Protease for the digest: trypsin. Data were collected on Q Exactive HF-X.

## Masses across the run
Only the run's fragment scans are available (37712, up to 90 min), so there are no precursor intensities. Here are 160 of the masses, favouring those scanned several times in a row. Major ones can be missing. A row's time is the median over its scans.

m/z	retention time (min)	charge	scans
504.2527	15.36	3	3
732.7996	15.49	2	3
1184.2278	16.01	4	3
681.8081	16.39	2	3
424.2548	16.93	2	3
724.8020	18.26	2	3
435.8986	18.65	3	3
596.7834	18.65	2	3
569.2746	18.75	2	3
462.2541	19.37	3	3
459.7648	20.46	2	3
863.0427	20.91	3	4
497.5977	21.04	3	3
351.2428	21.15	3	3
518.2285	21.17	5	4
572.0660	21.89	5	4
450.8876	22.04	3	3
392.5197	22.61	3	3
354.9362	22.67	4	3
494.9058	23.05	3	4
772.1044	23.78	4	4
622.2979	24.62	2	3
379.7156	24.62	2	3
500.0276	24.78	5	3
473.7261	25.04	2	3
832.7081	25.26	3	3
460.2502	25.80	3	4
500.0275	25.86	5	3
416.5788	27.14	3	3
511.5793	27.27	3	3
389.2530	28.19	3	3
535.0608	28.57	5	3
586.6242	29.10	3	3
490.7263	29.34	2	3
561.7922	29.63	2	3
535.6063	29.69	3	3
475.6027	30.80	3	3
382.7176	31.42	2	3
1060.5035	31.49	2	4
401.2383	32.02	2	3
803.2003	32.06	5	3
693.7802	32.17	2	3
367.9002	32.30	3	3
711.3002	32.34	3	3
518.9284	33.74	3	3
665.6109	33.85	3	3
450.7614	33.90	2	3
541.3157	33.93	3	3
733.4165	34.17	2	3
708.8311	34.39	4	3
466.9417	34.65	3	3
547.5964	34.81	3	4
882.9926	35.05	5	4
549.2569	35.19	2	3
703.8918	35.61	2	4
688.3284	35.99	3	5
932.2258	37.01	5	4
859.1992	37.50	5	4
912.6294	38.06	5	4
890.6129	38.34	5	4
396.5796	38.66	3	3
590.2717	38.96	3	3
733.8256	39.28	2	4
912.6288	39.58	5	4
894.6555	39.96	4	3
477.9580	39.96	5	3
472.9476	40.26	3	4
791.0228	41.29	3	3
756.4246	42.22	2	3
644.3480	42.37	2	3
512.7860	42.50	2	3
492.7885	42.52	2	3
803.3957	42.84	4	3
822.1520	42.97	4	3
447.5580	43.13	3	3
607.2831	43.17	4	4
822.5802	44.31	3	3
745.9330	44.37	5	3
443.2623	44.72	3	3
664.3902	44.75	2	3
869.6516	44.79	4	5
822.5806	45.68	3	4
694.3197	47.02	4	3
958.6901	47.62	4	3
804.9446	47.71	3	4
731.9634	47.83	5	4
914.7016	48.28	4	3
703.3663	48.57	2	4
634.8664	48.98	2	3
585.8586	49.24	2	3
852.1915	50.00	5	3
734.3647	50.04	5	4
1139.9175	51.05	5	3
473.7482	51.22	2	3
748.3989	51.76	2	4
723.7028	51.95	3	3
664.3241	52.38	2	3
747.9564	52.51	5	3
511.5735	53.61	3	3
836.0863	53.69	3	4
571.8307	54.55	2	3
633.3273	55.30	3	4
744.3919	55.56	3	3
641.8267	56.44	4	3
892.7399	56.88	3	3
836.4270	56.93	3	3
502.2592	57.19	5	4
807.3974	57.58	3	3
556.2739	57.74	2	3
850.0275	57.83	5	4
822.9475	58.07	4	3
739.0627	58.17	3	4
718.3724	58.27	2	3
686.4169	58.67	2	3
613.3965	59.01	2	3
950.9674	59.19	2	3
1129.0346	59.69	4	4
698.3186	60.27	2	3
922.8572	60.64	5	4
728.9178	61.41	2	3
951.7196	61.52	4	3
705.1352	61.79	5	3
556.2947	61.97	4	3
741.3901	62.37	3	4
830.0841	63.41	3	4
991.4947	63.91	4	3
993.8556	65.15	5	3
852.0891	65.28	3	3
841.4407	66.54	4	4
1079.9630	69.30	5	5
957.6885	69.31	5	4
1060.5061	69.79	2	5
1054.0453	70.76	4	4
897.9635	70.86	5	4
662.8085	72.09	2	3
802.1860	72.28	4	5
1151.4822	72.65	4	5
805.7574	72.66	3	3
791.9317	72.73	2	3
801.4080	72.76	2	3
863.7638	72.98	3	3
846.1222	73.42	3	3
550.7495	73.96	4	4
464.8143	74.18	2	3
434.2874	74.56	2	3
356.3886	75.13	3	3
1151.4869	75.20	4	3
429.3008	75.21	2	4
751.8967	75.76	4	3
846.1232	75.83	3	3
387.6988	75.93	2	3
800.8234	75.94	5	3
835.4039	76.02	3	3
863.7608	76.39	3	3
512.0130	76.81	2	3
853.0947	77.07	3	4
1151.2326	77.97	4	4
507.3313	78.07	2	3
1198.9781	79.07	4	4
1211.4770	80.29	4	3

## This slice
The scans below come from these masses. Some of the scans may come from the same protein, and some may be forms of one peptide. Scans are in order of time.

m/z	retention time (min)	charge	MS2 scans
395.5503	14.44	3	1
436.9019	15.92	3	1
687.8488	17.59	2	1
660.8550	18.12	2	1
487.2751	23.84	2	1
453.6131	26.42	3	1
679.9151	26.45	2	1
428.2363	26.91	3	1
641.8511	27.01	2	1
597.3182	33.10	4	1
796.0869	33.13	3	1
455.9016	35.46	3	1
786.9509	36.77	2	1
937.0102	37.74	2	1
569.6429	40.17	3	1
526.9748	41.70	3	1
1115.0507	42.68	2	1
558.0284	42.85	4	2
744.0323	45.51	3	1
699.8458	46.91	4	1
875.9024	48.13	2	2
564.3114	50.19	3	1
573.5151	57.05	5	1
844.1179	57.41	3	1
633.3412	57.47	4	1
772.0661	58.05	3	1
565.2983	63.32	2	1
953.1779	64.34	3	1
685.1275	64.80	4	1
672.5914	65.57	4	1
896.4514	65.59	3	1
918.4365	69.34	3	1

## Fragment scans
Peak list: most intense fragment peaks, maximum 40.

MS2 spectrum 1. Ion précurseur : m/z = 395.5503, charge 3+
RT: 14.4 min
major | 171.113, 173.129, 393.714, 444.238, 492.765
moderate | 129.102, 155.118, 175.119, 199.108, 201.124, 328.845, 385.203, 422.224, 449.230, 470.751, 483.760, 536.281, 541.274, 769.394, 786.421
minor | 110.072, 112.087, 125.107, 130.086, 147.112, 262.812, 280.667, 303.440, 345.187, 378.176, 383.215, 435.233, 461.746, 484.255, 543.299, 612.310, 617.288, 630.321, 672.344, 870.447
ID: LSPTPEQTRR
Confidence in the match: very strong
Marked peaks: 112.09 imm(R-NH3) | 171.11 int(PT-CO) | 173.13 a2 | 175.12 y1 | 199.11 int(PT) | 201.12 b2 | 280.67 y4++ | 328.85 y8+++ | 345.19 y5++ | 385.20 y6-NH3++ | 393.71 y6++ | 435.23 y7-H2O++ | 444.24 y7++ | 483.76 y8-H2O++ | 484.26 y8-NH3++ | 492.77 y8++ | 536.28 y9++ | 543.30 y4-NH3 | 612.31 int(PEQTR) | 672.34 y5-NH3 | 769.39 y6-NH3 | 786.42 y6 | 870.45 y7-NH3

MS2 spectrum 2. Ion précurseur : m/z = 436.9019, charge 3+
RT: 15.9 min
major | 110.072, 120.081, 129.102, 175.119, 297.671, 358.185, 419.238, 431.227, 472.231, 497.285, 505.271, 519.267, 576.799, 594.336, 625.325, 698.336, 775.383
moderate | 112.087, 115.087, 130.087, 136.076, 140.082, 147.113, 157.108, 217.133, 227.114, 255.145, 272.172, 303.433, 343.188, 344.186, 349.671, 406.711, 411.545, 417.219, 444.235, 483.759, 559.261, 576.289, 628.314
ID: RWESRPPQPR
Confidence in the match: very strong
Marked peaks: 112.09 imm(R-NH3) | 157.11 y1-H2O | 175.12 y1 | 255.15 y2-NH3 | 272.17 y2 | 297.67 y5++ | 343.19 b2 | 349.67 b5-NH3++ | 358.19 b5++ | 406.71 b6++ | 419.24 y7++ | 431.23 precursor-NH3+++ | 444.24 a3 | 472.23 b3 | 483.76 y8++ | 497.29 y4 | 519.27 b8++ | 559.26 b4 | 576.80 y9++ | 594.34 y5 | 698.34 b5-NH3

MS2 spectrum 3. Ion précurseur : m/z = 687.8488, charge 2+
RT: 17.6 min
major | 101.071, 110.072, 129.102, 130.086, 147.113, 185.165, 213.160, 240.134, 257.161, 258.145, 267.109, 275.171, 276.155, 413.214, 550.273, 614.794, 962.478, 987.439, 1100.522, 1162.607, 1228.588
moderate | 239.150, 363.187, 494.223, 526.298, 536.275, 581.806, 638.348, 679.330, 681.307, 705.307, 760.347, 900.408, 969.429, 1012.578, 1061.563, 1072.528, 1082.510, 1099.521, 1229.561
ID: KEPDDIWKSEK
Confidence in the match: strong
Marked peaks: 129.10 y1-H2O | 130.09 y1-NH3 | 147.11 y1 | 240.13 b2-H2O | 258.15 b2 | 276.16 y2 | 363.19 y3 | 550.27 b9++ | 614.79 b10++ | 679.33 precursor-NH3++ | 681.31 b6-NH3 | 1082.51 b9-NH3 | 1100.52 y9-NH3 | 1228.59 b10 | 1229.56 y10-NH3

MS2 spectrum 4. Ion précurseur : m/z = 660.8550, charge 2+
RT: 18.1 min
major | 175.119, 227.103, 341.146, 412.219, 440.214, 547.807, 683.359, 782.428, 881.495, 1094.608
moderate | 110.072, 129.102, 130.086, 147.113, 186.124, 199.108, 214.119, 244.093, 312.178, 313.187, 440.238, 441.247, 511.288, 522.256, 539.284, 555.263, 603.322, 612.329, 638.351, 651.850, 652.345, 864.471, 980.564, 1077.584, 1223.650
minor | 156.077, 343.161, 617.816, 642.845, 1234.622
ID: PENVVVKDQHR
Confidence in the match: very strong
Marked peaks: 110.07 imm(H) | 175.12 y1 | 186.12 int(NV-CO) | 199.11 a2 | 214.12 int(NV) | 227.10 b2 | 244.09 int(EN) | 312.18 y2 | 313.19 int(NVV) | 341.15 b3 | 343.16 int(ENV) | 412.22 a4 | 440.21 b4 | 440.24 y3 | 511.29 a5 | 522.26 b5-NH3 | 539.28 b5 | 547.81 y9++ | 555.26 y4 | 603.32 y10-H2O++ | 612.33 y10++ | 638.35 b6 | 651.85 precursor-H2O++ | 652.35 precursor-NH3++ | 683.36 y5 | 782.43 y6 | 864.47 y7-NH3 | 881.50 y7 | 980.56 y8 | 1077.58 y9-NH3 | 1094.61 y9 | 1223.65 y10

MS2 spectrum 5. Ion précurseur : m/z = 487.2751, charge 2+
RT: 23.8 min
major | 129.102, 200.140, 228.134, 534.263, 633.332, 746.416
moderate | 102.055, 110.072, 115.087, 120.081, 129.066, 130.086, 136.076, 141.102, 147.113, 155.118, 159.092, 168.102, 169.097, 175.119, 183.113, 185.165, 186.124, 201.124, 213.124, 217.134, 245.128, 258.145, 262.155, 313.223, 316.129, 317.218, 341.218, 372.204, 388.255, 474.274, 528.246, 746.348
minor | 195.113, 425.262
ID: NILVGSAGSR
Confidence in the match: very strong
Marked peaks: 129.07 int(AG) | 175.12 y1 | 200.14 a2 | 228.13 b2 | 313.22 a3 | 341.22 b3 | 534.26 y6 | 633.33 y7 | 746.42 y8

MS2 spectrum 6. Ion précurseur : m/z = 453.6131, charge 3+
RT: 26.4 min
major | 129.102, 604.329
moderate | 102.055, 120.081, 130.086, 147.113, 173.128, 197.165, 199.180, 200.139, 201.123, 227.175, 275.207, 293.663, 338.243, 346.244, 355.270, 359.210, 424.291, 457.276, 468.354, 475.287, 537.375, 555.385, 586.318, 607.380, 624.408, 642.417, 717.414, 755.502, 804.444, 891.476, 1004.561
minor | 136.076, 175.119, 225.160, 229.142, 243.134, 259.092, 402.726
ID: KLLLSSLEEAKK
Confidence in the match: very strong
Marked peaks: 102.06 imm(E) | 129.10 y1-H2O | 130.09 y1-NH3 | 147.11 y1 | 173.13 int(LS-CO) | 199.18 int(LL-CO) | 200.14 int(AK) | 201.12 int(LS) | 225.16 b2-NH3 | 227.18 int(LL) | 229.14 y4-H2O++ | 243.13 int(LE) | 259.09 int(EE) | 275.21 y2 | 293.66 y5-H2O++ | 338.24 b3-NH3 | 346.24 y3 | 355.27 b3 | 359.21 y6++ | 402.73 y7++ | 457.28 y4-H2O | 468.35 b4 | 475.29 y4 | 537.38 b5-H2O | 555.39 b5 | 586.32 y5-H2O | 604.33 y5 | 624.41 b6-H2O | 642.42 b6 | 717.41 y6 | 755.50 b7 | 804.44 y7 | 891.48 y8 | 1004.56 y9

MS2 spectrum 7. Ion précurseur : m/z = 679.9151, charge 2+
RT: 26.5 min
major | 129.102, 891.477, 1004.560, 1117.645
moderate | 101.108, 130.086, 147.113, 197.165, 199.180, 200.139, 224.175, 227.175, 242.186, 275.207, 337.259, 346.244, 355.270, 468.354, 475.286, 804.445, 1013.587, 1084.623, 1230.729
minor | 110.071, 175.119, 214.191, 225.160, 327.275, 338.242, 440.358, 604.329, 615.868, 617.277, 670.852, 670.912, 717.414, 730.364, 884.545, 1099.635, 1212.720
Same neutral mass as scan 6, at another charge and at about the same time. Recurring here: scan 6's y2, y3, y4, y5, y6, y7, y8 and y9.
ID: KLLLSSLEEAKK
Confidence in the match: very strong
Marked peaks: 101.11 a1 | 129.10 y1-H2O | 130.09 y1-NH3 | 147.11 y1 | 199.18 int(LL-CO) | 200.14 int(AK) | 214.19 a2 | 224.18 b2-H2O | 225.16 b2-NH3 | 227.18 int(LL) | 242.19 b2 | 275.21 y2 | 327.28 a3 | 337.26 b3-H2O | 338.24 b3-NH3 | 346.24 y3 | 355.27 b3 | 440.36 a4 | 468.35 b4 | 475.29 y4 | 604.33 y5 | 615.87 y11++ | 670.91 precursor-H2O++ | 717.41 y6 | 804.45 y7 | 884.55 b8 | 891.48 y8 | 1004.56 y9 | 1013.59 b9 | 1084.62 b10 | 1099.64 y10-H2O | 1117.65 y10 | 1212.72 b11 | 1230.73 y11

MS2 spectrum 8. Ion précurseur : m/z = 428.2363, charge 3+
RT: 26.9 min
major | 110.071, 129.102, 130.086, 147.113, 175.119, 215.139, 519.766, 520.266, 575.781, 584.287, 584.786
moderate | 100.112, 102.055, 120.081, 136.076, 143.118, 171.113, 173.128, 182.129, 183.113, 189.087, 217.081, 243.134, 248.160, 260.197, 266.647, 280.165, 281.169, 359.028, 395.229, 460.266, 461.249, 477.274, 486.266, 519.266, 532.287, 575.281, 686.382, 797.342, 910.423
ID: ISEGSHDIALIK
Confidence in the match: strong
Marked peaks: 102.06 imm(E) | 110.07 imm(H) | 129.10 y1-H2O | 130.09 y1-NH3 | 147.11 y1 | 173.13 a2 | 183.11 b2-H2O | 260.20 y2 | 477.27 y9++ | 910.42 b9

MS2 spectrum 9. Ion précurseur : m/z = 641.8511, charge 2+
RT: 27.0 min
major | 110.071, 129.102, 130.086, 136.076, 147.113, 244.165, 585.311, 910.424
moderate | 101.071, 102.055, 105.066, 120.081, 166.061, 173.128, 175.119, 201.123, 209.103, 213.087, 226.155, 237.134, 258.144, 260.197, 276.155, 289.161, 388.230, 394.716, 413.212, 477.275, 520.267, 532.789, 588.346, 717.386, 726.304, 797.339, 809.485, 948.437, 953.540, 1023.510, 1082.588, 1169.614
The same neutral mass as scan 8, in a different charge state and at about the same time. Shared peaks include that scan's b9, y1, y2 and y9++.
ID: ISEGSHDIALIK
Confidence in the match: very strong
Marked peaks: 102.06 imm(E) | 110.07 imm(H) | 129.10 y1-H2O | 130.09 y1-NH3 | 147.11 y1 | 173.13 a2 | 201.12 b2 | 260.20 y2 | 477.28 y9++ | 532.79 y10-H2O++ | 585.31 y11++ | 726.30 b7 | 809.49 y7 | 910.42 b9 | 953.54 y9 | 1023.51 b10 | 1082.59 y10 | 1169.61 y11

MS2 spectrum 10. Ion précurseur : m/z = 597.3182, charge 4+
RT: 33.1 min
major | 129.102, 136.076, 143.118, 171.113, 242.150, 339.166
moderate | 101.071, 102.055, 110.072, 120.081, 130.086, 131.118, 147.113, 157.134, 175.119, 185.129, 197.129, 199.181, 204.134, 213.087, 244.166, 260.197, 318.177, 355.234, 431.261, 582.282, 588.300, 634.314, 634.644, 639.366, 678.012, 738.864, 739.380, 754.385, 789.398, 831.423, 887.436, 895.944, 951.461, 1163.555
ID: GLALLQEGKAEITGNHDAHLNGK
Confidence in the match: very strong
Marked peaks: 101.07 imm(Q) | 102.06 imm(E) | 110.07 imm(H) | 129.10 y1-H2O | 130.09 y1-NH3 | 143.12 a2 | 147.11 y1 | 157.13 int(LA-CO) | 171.11 b2 | 185.13 int(LA) | 204.13 y2 | 242.15 b3 | 318.18 y3 | 355.23 b4 | 431.26 y4 | 582.28 y11++ | 678.01 y19+++ | 738.86 y14++ | 739.38 y21+++ | 754.39 y7 | 831.42 y16++ | 887.44 y17-NH3++ | 895.94 y17++ | 951.46 y18-NH3++ | 1163.56 y11

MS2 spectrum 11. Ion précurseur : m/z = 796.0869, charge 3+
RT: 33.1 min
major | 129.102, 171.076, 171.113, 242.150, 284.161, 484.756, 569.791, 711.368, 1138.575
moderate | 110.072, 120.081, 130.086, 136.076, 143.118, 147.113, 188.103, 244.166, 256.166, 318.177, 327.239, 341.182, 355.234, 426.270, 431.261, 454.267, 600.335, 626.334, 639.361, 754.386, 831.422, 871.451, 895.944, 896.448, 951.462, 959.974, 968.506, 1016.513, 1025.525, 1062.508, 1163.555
The same neutral mass as scan 10, in a different charge state and at about the same time. Recurring here: that scan's b4, y1, y3, y4, y7, y11, y16++ and y17++.
ID: GLALLQEGKAEITGNHDAHLNGK
Confidence in the match: very strong
Marked peaks: 110.07 imm(H) | 129.10 y1-H2O | 130.09 y1-NH3 | 143.12 a2 | 147.11 y1 | 171.11 b2 | 242.15 b3 | 318.18 y3 | 327.24 a4 | 355.23 b4 | 426.27 int(ALLQ) | 431.26 y4 | 639.36 y6 | 754.39 y7 | 831.42 y16++ | 895.94 y17++ | 896.45 y17++ isotope | 951.46 y18-NH3++ | 959.97 y18++ | 1016.51 y19++ | 1062.51 y10 | 1163.56 y11

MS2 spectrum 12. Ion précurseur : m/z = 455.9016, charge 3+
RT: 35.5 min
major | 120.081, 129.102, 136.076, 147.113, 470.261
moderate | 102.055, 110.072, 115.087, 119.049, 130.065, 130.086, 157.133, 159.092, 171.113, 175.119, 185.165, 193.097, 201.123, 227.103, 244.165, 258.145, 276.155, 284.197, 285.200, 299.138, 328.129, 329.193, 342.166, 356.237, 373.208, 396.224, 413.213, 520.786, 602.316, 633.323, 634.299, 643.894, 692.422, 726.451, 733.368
ID: GDKFWVYPPEK
Confidence in the match: very strong
Marked peaks: 102.06 imm(E) | 120.08 imm(F) | 129.10 y1-H2O | 130.09 y1-NH3 | 136.08 imm(Y) | 147.11 y1 | 159.09 imm(W) | 227.10 int(PE) | 258.15 y2-H2O | 276.16 y2 | 373.21 y3 | 470.26 y4 | 633.32 y5 | 634.30 b5 | 733.37 b6

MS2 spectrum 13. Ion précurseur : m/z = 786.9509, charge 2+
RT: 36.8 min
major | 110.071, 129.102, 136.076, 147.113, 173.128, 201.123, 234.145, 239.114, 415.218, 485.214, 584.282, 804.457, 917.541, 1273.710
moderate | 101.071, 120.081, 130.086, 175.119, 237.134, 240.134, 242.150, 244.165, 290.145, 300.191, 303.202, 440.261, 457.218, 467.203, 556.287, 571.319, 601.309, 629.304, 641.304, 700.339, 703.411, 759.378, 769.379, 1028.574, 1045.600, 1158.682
ID: SLVDLQLTNNKISK
Confidence in the match: very strong
Marked peaks: 101.07 imm(Q) | 129.10 y1-H2O | 130.09 y1-NH3 | 147.11 y1 | 173.13 a2 | 201.12 b2 | 234.15 y2 | 242.15 int(LQ) | 300.19 b3 | 415.22 b4 | 703.41 y6 | 804.46 y7 | 917.54 y8 | 1028.57 y9-NH3 | 1045.60 y9 | 1158.68 y10 | 1273.71 y11

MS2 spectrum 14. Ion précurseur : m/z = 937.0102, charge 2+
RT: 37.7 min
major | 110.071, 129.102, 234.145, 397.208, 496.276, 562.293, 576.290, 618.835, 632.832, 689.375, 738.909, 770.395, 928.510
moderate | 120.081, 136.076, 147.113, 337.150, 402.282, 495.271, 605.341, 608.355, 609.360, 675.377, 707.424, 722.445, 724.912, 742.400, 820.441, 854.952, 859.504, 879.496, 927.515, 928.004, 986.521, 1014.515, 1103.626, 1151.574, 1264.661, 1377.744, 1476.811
ID: DRVYVHPFHLLVYSK
Confidence in the match: very strong
Marked peaks: 110.07 imm(H) | 120.08 imm(F) | 129.10 y1-H2O | 136.08 imm(Y) | 147.11 y1 | 234.15 y2 | 397.21 y3 | 495.27 y8-NH3++ | 496.28 y4 | 576.29 b9++ | 608.36 int(PFHLL) | 609.36 y5 | 632.83 b10++ | 689.38 b11++ | 707.42 int(PFHLLV) | 722.45 y6 | 738.91 b12++ | 742.40 a6 | 770.40 b6 | 820.44 b13++ | 854.95 b14-H2O++ | 859.50 y7 | 879.50 y14++ | 928.00 precursor-H2O++ | 986.52 a8 | 1014.52 b8 | 1103.63 y9 | 1151.57 b9 | 1264.66 b10 | 1377.74 b11 | 1476.81 b12

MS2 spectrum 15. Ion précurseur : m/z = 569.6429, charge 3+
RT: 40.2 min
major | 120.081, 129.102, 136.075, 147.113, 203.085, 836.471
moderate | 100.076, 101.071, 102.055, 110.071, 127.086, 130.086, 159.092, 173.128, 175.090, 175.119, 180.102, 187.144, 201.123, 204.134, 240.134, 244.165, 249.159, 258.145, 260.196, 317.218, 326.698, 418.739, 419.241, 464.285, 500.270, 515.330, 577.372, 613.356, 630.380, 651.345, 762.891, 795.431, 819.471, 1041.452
ID: KELELQM[Oxidation]GNALFIGK
Confidence in the match: very strong
Marked peaks: 101.07 imm(Q) | 102.06 imm(E) | 120.08 imm(F) | 129.10 y1-H2O | 130.09 y1-NH3 | 147.11 y1 | 204.13 y2 | 240.13 b2-H2O | 258.15 b2 | 317.22 y3 | 464.29 y4 | 500.27 b4 | 577.37 y5 | 613.36 b5 | 819.47 y8

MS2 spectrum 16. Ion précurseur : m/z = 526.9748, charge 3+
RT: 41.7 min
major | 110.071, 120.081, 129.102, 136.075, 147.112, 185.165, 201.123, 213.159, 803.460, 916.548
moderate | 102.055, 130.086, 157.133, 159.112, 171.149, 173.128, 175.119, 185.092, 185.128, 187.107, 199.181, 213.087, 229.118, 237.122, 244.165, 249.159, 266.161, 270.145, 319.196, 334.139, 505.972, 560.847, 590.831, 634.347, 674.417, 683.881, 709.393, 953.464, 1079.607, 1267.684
ID: IVVSTYLENLKATK
Confidence in the match: very strong
Marked peaks: 102.06 imm(E) | 129.10 y1-H2O | 130.09 y1-NH3 | 136.08 imm(Y) | 147.11 y1 | 159.11 int(VS-CO) | 185.17 a2 | 187.11 int(VS) | 213.16 b2 | 319.20 y3 | 590.83 y10++ | 634.35 y11++ | 674.42 y6 | 683.88 y12++ | 803.46 y7 | 916.55 y8 | 1079.61 y9 | 1267.68 y11

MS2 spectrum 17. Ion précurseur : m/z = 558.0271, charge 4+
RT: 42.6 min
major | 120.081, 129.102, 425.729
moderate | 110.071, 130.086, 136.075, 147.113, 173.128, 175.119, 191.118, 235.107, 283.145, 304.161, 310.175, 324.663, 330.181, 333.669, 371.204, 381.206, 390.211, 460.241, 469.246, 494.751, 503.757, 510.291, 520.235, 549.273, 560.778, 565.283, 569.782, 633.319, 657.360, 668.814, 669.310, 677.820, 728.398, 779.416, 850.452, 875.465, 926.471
ID: RVDGHTLASSNTDFAFSLYK
Confidence in the match: very strong
Marked peaks: 110.07 imm(H) | 120.08 b2-NH3++ | 129.10 y1-H2O | 130.09 y1-NH3 | 136.08 imm(Y) | 147.11 y1 | 235.11 int(FS) | 283.15 b5++ | 310.18 y2 | 324.66 b6-H2O++ | 333.67 b6++ | 371.20 b3 | 381.21 b7-H2O++ | 390.21 b7++ | 425.73 b8++ | 460.24 b9-H2O++ | 469.25 b9++ | 503.76 b10-H2O++ | 510.29 y4 | 560.78 b11-H2O++ | 565.28 b5 | 569.78 b11++ | 657.36 y5 | 668.81 b13-H2O++ | 669.31 b13-NH3++ | 677.82 b13++ | 728.40 y6 | 779.42 b7 | 850.45 b8 | 875.47 y7

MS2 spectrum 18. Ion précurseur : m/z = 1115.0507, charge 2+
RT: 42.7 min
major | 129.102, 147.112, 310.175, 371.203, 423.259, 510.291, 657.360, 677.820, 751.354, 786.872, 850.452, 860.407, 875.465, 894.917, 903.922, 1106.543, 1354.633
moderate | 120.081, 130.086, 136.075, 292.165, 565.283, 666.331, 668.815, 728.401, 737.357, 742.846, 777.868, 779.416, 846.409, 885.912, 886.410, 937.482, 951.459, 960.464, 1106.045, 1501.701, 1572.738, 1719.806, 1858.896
Same neutral mass as scan 17, at another charge and at about the same time. Shared peaks include scan 17's b8, b13++, y1, y2, y4, y5, y6 and y7.
ID: RVDGHTLASSNTDFAFSLYK
Confidence in the match: very strong
Marked peaks: 120.08 imm(F) | 129.10 y1-H2O | 130.09 y1-NH3 | 136.08 imm(Y) | 147.11 y1 | 292.17 y2-H2O | 310.18 y2 | 371.20 b3 | 423.26 y3 | 510.29 y4 | 565.28 b5 | 657.36 y5 | 666.33 b6 | 668.82 b13-H2O++ | 677.82 b13++ | 728.40 y6 | 742.85 b14-NH3++ | 751.35 b14++ | 777.87 b15-H2O++ | 779.42 b7 | 786.87 b15++ | 850.45 b8 | 860.41 b16++ | 875.47 y7 | 894.92 b17-H2O++ | 903.92 b17++ | 937.48 b9 | 951.46 b18-H2O++ | 960.46 b18++ | 1106.05 precursor-H2O++ | 1106.54 precursor-NH3++ | 1354.63 b13 | 1501.70 b14 | 1572.74 b15 | 1719.81 b16 | 1858.90 y17

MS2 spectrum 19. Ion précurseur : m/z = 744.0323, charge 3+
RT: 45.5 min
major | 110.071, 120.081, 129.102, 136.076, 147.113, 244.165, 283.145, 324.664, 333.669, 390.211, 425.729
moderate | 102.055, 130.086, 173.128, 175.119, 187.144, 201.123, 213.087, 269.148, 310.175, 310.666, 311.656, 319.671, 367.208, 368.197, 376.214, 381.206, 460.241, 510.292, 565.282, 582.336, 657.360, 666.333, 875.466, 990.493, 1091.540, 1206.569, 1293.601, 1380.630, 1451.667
Compared with scan 18, this peptide measures about 0.99 Da heavier. The peaks in common include scan 18's b5, b6, y1, y2, y4, y5 and y7.
ID: RVDGHTLASSN[Deamidated]TDFAFSLYK
Confidence in the match: very strong
Marked peaks: 110.07 imm(H) | 120.08 b2-NH3++ | 129.10 y1-H2O | 130.09 y1-NH3 | 136.08 imm(Y) | 147.11 y1 | 173.13 int(SL-CO) | 201.12 int(SL) | 283.15 b5++ | 310.18 y2 | 324.66 b6-H2O++ | 333.67 b6++ | 381.21 b7-H2O++ | 390.21 b7++ | 425.73 b8++ | 460.24 b9-H2O++ | 510.29 y4 | 565.28 b5 | 657.36 y5 | 666.33 b6 | 875.47 y7 | 990.49 y8 | 1091.54 y9 | 1206.57 y10 | 1293.60 y11 | 1380.63 y12 | 1451.67 y13

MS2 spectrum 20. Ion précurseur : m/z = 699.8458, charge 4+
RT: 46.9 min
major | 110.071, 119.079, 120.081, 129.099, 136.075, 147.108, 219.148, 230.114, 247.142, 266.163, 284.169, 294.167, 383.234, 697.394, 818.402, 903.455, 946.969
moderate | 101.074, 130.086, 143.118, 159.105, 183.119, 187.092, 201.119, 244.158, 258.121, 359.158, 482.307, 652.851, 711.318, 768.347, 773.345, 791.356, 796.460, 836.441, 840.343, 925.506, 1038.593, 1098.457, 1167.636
ID: VFTQEADLSGITDDHELEVSQVVHK
Confidence in the match: very strong
Marked peaks: 110.07 imm(H) | 120.08 imm(F) | 130.09 y1-NH3 | 219.15 a2 | 230.11 int(TQ) | 247.14 b2 | 266.16 y7+++ | 284.17 y2 | 359.16 int(TQE) | 383.23 y3 | 482.31 y4 | 652.85 y11++ | 697.39 y6 | 773.35 b7-H2O | 791.36 b7 | 796.46 y7 | 818.40 y14++ | 903.46 y16++ | 925.51 y8 | 946.97 y17++ | 1038.59 y9 | 1167.64 y10

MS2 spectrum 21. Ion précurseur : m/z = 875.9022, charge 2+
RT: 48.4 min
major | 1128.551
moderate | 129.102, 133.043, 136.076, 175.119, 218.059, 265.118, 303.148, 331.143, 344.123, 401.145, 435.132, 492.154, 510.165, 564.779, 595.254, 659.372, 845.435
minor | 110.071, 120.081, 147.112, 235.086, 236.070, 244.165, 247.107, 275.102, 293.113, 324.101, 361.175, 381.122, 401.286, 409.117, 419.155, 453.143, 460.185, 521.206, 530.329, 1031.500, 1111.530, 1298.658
ID: EYC[Carbamidomethyl]GIPGEADEELLR
Confidence in the match: very strong
Marked peaks: 133.04 imm(C(cam)) | 136.08 imm(Y) | 175.12 y1 | 218.06 int(C[Carbamidomethyl]G) | 265.12 a2 | 275.10 b2-H2O | 293.11 b2 | 324.10 int(YC[Carbamidomethyl]) | 331.14 int(C[Carbamidomethyl]GI) | 381.12 int(YC[Carbamidomethyl]G) | 401.29 y3 | 435.13 b3-H2O | 453.14 b3 | 492.15 b4-H2O | 510.17 b4 | 530.33 y4 | 564.78 y10++ | 659.37 y5 | 845.44 y7 | 1031.50 y9 | 1111.53 y10-NH3 | 1128.55 y10 | 1298.66 y12

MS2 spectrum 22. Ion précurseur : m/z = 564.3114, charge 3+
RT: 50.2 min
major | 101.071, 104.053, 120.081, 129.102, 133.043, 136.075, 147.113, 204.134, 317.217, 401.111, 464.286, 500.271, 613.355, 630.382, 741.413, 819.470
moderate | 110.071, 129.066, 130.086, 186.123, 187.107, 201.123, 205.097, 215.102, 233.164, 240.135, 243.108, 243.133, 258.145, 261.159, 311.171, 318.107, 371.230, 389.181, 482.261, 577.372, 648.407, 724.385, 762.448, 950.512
Compared with scan 15, this peptide measures about 15.99 Da lighter. Recurring here: scan 15's b4, b5, y1, y2, y3, y4, y5 and y8.
ID: KELELQMGNALFIGK
Confidence in the match: very strong
Marked peaks: 101.07 imm(Q) | 104.05 imm(M) | 120.08 imm(F) | 129.10 y1-H2O | 130.09 y1-NH3 | 147.11 y1 | 186.12 y2-H2O | 187.11 y2-NH3 | 204.13 y2 | 233.16 int(LF-CO) | 240.14 b2-H2O | 243.11 int(GNA) | 243.13 int(EL) | 258.15 b2 | 261.16 int(LF) | 317.22 y3 | 371.23 b3 | 464.29 y4 | 482.26 b4-H2O | 500.27 b4 | 577.37 y5 | 613.36 b5 | 648.41 y6 | 724.39 b6-NH3 | 741.41 b6 | 762.45 y7 | 819.47 y8 | 950.51 y9

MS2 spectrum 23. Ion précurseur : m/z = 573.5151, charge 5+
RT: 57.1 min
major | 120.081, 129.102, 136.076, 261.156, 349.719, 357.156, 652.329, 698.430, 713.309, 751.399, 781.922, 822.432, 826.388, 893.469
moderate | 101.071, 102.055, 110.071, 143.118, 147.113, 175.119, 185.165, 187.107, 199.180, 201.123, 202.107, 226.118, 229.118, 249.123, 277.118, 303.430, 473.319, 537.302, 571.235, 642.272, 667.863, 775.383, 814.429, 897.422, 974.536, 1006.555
ID: VKPQQLVQHFEIDVDIFEPQGIRK
Confidence in the match: strong
Marked peaks: 101.07 imm(Q) | 102.06 imm(E) | 110.07 imm(H) | 120.08 imm(F) | 129.10 y1-H2O | 147.11 y1 | 349.72 y6++ | 473.32 y4 | 667.86 b11++ | 698.43 y6 | 781.92 b13++ | 974.54 y8

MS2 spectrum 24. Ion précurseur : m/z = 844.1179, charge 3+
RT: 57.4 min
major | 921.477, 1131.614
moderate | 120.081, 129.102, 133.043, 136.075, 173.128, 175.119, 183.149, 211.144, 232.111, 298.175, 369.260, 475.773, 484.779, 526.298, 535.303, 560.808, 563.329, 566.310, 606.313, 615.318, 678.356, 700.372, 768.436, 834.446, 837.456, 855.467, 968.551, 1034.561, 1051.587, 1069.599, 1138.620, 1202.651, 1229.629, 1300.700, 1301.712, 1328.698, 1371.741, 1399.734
ID: VLRPGSSASLTC[Carbamidomethyl]VAPLSGVDFQLR
Confidence in the match: very strong
Marked peaks: 120.08 imm(F) | 133.04 imm(C(cam)) | 175.12 y1 | 183.15 int(PL-CO) | 211.14 int(PL) | 298.18 int(PLS) | 369.26 b3 | 475.77 b10-H2O++ | 484.78 b10++ | 526.30 b11-H2O++ | 535.30 b11++ | 563.33 y4 | 566.31 y10++ | 606.31 b12-H2O++ | 615.32 b12++ | 678.36 y5 | 700.37 b14++ | 768.44 b8 | 834.45 y7 | 837.46 b9-H2O | 855.47 b9 | 921.48 y8 | 968.55 b10 | 1034.56 y9 | 1051.59 b11-H2O | 1069.60 b11 | 1131.61 y10 | 1202.65 y11 | 1229.63 b12 | 1300.70 a13 | 1301.71 y12 | 1328.70 b13 | 1371.74 a14 | 1399.73 b14

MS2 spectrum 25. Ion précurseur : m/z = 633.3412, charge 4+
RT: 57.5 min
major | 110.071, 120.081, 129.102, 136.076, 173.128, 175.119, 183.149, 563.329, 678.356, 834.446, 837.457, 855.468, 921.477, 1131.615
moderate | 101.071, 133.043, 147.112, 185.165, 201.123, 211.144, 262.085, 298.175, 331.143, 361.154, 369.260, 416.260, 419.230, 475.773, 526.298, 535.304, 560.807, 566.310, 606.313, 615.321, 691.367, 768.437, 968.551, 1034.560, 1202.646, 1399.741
The same neutral mass as scan 24, at another charge and at about the same time. The peaks in common include scan 24's y4, y5, y7, y8, y9, y10, y10++ and y11.
ID: VLRPGSSASLTC[Carbamidomethyl]VAPLSGVDFQLR
Confidence in the match: very strong
Marked peaks: 101.07 imm(Q) | 120.08 imm(F) | 133.04 imm(C(cam)) | 173.13 int(SL-CO) | 175.12 y1 | 183.15 int(PL-CO) | 185.17 a2 | 201.12 int(SL) | 211.14 int(PL) | 262.09 int(TC[Carbamidomethyl]) | 298.18 int(PLS) | 331.14 int(C[Carbamidomethyl]VA) | 361.15 int(TC[Carbamidomethyl]V) | 369.26 b3 | 416.26 y3 | 419.23 b9-H2O++ | 475.77 b10-H2O++ | 526.30 b11-H2O++ | 535.30 b11++ | 563.33 y4 | 566.31 y10++ | 606.31 b12-H2O++ | 615.32 b12++ | 678.36 y5 | 691.37 b14-H2O++ | 768.44 b8 | 834.45 y7 | 837.46 b9-H2O | 855.47 b9 | 921.48 y8 | 968.55 b10 | 1034.56 y9 | 1131.62 y10 | 1202.65 y11 | 1399.74 b14

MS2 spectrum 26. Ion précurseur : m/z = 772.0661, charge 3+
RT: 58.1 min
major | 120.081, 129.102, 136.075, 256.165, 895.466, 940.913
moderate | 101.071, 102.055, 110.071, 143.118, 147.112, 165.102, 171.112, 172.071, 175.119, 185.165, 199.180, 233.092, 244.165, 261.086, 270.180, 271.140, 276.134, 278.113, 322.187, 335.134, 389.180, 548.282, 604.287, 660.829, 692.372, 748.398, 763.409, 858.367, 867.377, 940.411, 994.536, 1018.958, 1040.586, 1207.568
ID: AELQHIATNDNLVFTVPEFR
Confidence in the match: strong
Marked peaks: 101.07 imm(Q) | 102.06 imm(E) | 110.07 imm(H) | 120.08 imm(F) | 175.12 y1 | 322.19 y2 | 548.28 y4 | 604.29 b11++ | 660.83 b12++ | 692.37 b6 | 748.40 y6 | 763.41 b7 | 895.47 y7 | 994.54 y8 | 1207.57 b11

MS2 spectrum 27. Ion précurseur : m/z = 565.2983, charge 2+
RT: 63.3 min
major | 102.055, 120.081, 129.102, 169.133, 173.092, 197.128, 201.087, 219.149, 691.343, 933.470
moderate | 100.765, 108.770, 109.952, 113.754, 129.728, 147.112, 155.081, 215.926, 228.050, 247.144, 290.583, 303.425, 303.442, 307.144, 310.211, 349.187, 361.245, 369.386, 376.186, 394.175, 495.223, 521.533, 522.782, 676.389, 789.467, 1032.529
ID: PVLEPVTSC[Carbamidomethyl]K
Confidence in the match: very strong
Marked peaks: 102.06 imm(E) | 129.10 y1-H2O | 147.11 y1 | 169.13 a2 | 197.13 b2 | 307.14 y2 | 310.21 b3 | 394.18 y3 | 495.22 y4 | 691.34 y6 | 933.47 y8 | 1032.53 y9

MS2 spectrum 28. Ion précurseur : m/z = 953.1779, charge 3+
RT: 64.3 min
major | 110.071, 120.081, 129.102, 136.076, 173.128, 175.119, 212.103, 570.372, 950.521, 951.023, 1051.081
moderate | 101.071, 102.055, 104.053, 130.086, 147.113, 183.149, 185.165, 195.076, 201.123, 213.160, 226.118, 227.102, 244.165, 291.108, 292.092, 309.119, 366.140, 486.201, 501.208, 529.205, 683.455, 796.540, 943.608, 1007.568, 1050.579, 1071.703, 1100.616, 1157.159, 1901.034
ID: NPNGYLVSIPMQELDDKFIIPGLKR
Confidence in the match: strong
Marked peaks: 101.07 imm(Q) | 102.06 imm(E) | 104.05 imm(M) | 120.08 imm(F) | 136.08 imm(Y) | 173.13 int(SI-CO) | 175.12 y1 | 185.17 int(LV-CO) | 195.08 b2-NH3 | 201.12 int(SI) | 212.10 b2 | 213.16 int(LV) | 309.12 b3-NH3 | 366.14 b4-NH3 | 486.20 int(PMQE) | 529.21 b5-NH3 | 570.37 y5 | 683.46 y6 | 796.54 y7 | 943.61 y8 | 950.52 y16++ | 951.02 y16++ isotope | 1050.58 y18++ | 1051.08 y18++ isotope | 1071.70 y9

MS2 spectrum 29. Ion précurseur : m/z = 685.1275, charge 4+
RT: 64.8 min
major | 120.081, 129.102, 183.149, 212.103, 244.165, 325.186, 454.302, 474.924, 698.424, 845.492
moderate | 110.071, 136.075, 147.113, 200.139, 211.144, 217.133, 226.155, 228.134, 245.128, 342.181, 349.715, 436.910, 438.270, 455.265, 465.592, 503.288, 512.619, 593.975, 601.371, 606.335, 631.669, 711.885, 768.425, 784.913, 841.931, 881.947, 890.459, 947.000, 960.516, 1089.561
ID: LPNLLQLHLQHNNLEDFPFPLPK
Confidence in the match: very strong
Marked peaks: 110.07 imm(H) | 120.08 imm(F) | 129.10 y1-H2O | 147.11 y1 | 183.15 a2 | 200.14 int(NL-CO) | 211.14 b2 | 212.10 int(PN) | 217.13 int(FP-CO) | 226.16 y2-H2O | 228.13 int(NL) | 244.17 y2 | 245.13 int(FP) | 325.19 b3 | 342.18 int(PFP) | 349.72 y6++ | 438.27 b4 | 454.30 y4 | 455.27 int(PFPL) | 512.62 b13+++ | 601.37 y5 | 631.67 b16+++ | 698.42 y6 | 768.43 b13++ | 845.49 y7 | 947.00 b16++ | 960.52 y8 | 1089.56 y9

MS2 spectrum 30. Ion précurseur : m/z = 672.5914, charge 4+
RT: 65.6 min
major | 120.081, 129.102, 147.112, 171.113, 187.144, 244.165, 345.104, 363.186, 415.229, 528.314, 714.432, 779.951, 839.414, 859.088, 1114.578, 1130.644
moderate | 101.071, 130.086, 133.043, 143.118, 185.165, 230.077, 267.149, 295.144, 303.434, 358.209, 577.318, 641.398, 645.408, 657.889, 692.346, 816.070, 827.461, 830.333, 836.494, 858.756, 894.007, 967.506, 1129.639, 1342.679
ID: LGAC[Carbamidomethyl]DNTLKQLMEVFKFDTISEK
Confidence in the match: very strong
Marked peaks: 101.07 imm(Q) | 120.08 imm(F) | 129.10 y1-H2O | 130.09 y1-NH3 | 133.04 imm(C(cam)) | 143.12 a2 | 147.11 y1 | 171.11 b2 | 363.19 y3 | 577.32 y5 | 692.35 y6 | 816.07 y20+++ | 839.41 y7 | 858.76 y22+++ | 859.09 y22+++ isotope | 967.51 y8 | 1114.58 y9 | 1342.68 y11

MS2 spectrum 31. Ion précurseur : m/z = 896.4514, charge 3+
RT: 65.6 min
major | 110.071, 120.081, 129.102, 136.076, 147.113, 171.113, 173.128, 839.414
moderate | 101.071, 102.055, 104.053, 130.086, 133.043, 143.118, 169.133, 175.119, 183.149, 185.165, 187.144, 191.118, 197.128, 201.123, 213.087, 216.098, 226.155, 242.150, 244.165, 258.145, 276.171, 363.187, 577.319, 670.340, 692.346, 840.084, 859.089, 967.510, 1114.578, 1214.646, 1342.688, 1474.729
The same neutral mass as scan 30, at another charge and at about the same time. The peaks in common include scan 30's y1, y3, y5, y6, y7, y8, y9 and y11.
ID: LGAC[Carbamidomethyl]DNTLKQLMEVFKFDTISEK
Confidence in the match: very strong
Marked peaks: 101.07 imm(Q) | 102.06 imm(E) | 104.05 imm(M) | 120.08 imm(F) | 129.10 y1-H2O | 130.09 y1-NH3 | 133.04 imm(C(cam)) | 143.12 a2 | 147.11 y1 | 171.11 b2 | 173.13 int(IS-CO) | 201.12 int(IS) | 216.10 int(NT) | 242.15 b3 | 258.15 y2-H2O | 276.17 int(FK) | 363.19 y3 | 577.32 y5 | 692.35 y6 | 839.41 y7 | 967.51 y8 | 1114.58 y9 | 1342.69 y11

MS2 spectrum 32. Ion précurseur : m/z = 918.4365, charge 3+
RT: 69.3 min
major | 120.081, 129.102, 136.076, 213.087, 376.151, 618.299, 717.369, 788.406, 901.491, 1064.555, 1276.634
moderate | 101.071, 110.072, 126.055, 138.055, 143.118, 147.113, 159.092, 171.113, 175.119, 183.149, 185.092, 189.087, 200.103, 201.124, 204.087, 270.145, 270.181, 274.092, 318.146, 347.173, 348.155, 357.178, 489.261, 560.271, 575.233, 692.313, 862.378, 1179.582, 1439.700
ID: STVSLTC[Carbamidomethyl]MVTSFYPDYIAVEWQR
Confidence in the match: very strong
Marked peaks: 101.07 imm(Q) | 120.08 imm(F) | 136.08 imm(Y) | 143.12 int(AV-CO) | 159.09 imm(W) | 171.11 int(AV) | 175.12 y1 | 185.09 int(PD-CO) | 189.09 b2 | 201.12 int(TV) | 213.09 int(PD) | 270.15 b3-H2O | 357.18 b4-H2O | 376.15 int(YPD) | 489.26 y3 | 560.27 int(PDYIA) | 618.30 y4 | 717.37 y5 | 788.41 y6 | 862.38 b8-H2O | 901.49 y7 | 1064.56 y8 | 1179.58 y9 | 1276.63 y10 | 1439.70 y11

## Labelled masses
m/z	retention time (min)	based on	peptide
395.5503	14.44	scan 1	LSPTPEQTRR
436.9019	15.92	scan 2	RWESRPPQPR
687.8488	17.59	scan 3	KEPDDIWKSEK
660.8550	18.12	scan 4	PENVVVKDQHR
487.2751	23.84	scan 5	NILVGSAGSR
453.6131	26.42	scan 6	KLLLSSLEEAKK
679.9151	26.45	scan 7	KLLLSSLEEAKK
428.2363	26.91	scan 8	ISEGSHDIALIK
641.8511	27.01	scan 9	ISEGSHDIALIK
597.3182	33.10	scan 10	GLALLQEGKAEITGNHDAHLNGK
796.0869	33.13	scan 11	GLALLQEGKAEITGNHDAHLNGK
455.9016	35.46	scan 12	GDKFWVYPPEK
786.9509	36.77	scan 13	SLVDLQLTNNKISK
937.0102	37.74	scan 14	DRVYVHPFHLLVYSK
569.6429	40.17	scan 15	KELELQM[Oxidation]GNALFIGK
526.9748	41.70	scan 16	IVVSTYLENLKATK
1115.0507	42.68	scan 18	RVDGHTLASSNTDFAFSLYK
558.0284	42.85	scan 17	RVDGHTLASSNTDFAFSLYK
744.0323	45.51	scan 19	RVDGHTLASSN[Deamidated]TDFAFSLYK
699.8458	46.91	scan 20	VFTQEADLSGITDDHELEVSQVVHK
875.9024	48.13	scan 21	EYC[Carbamidomethyl]GIPGEADEELLR
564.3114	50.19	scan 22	KELELQMGNALFIGK
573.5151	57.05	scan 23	VKPQQLVQHFEIDVDIFEPQGIRK
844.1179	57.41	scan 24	VLRPGSSASLTC[Carbamidomethyl]VAPLSGVDFQLR
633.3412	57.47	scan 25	VLRPGSSASLTC[Carbamidomethyl]VAPLSGVDFQLR
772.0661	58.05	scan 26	AELQHIATNDNLVFTVPEFR
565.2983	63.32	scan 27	PVLEPVTSC[Carbamidomethyl]K
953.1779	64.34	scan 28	NPNGYLVSIPMQELDDKFIIPGLKR
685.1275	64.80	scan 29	LPNLLQLHLQHNNLEDFPFPLPK
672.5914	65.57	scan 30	LGAC[Carbamidomethyl]DNTLKQLMEVFKFDTISEK
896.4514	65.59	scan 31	LGAC[Carbamidomethyl]DNTLKQLMEVFKFDTISEK
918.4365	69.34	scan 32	STVSLTC[Carbamidomethyl]MVTSFYPDYIAVEWQR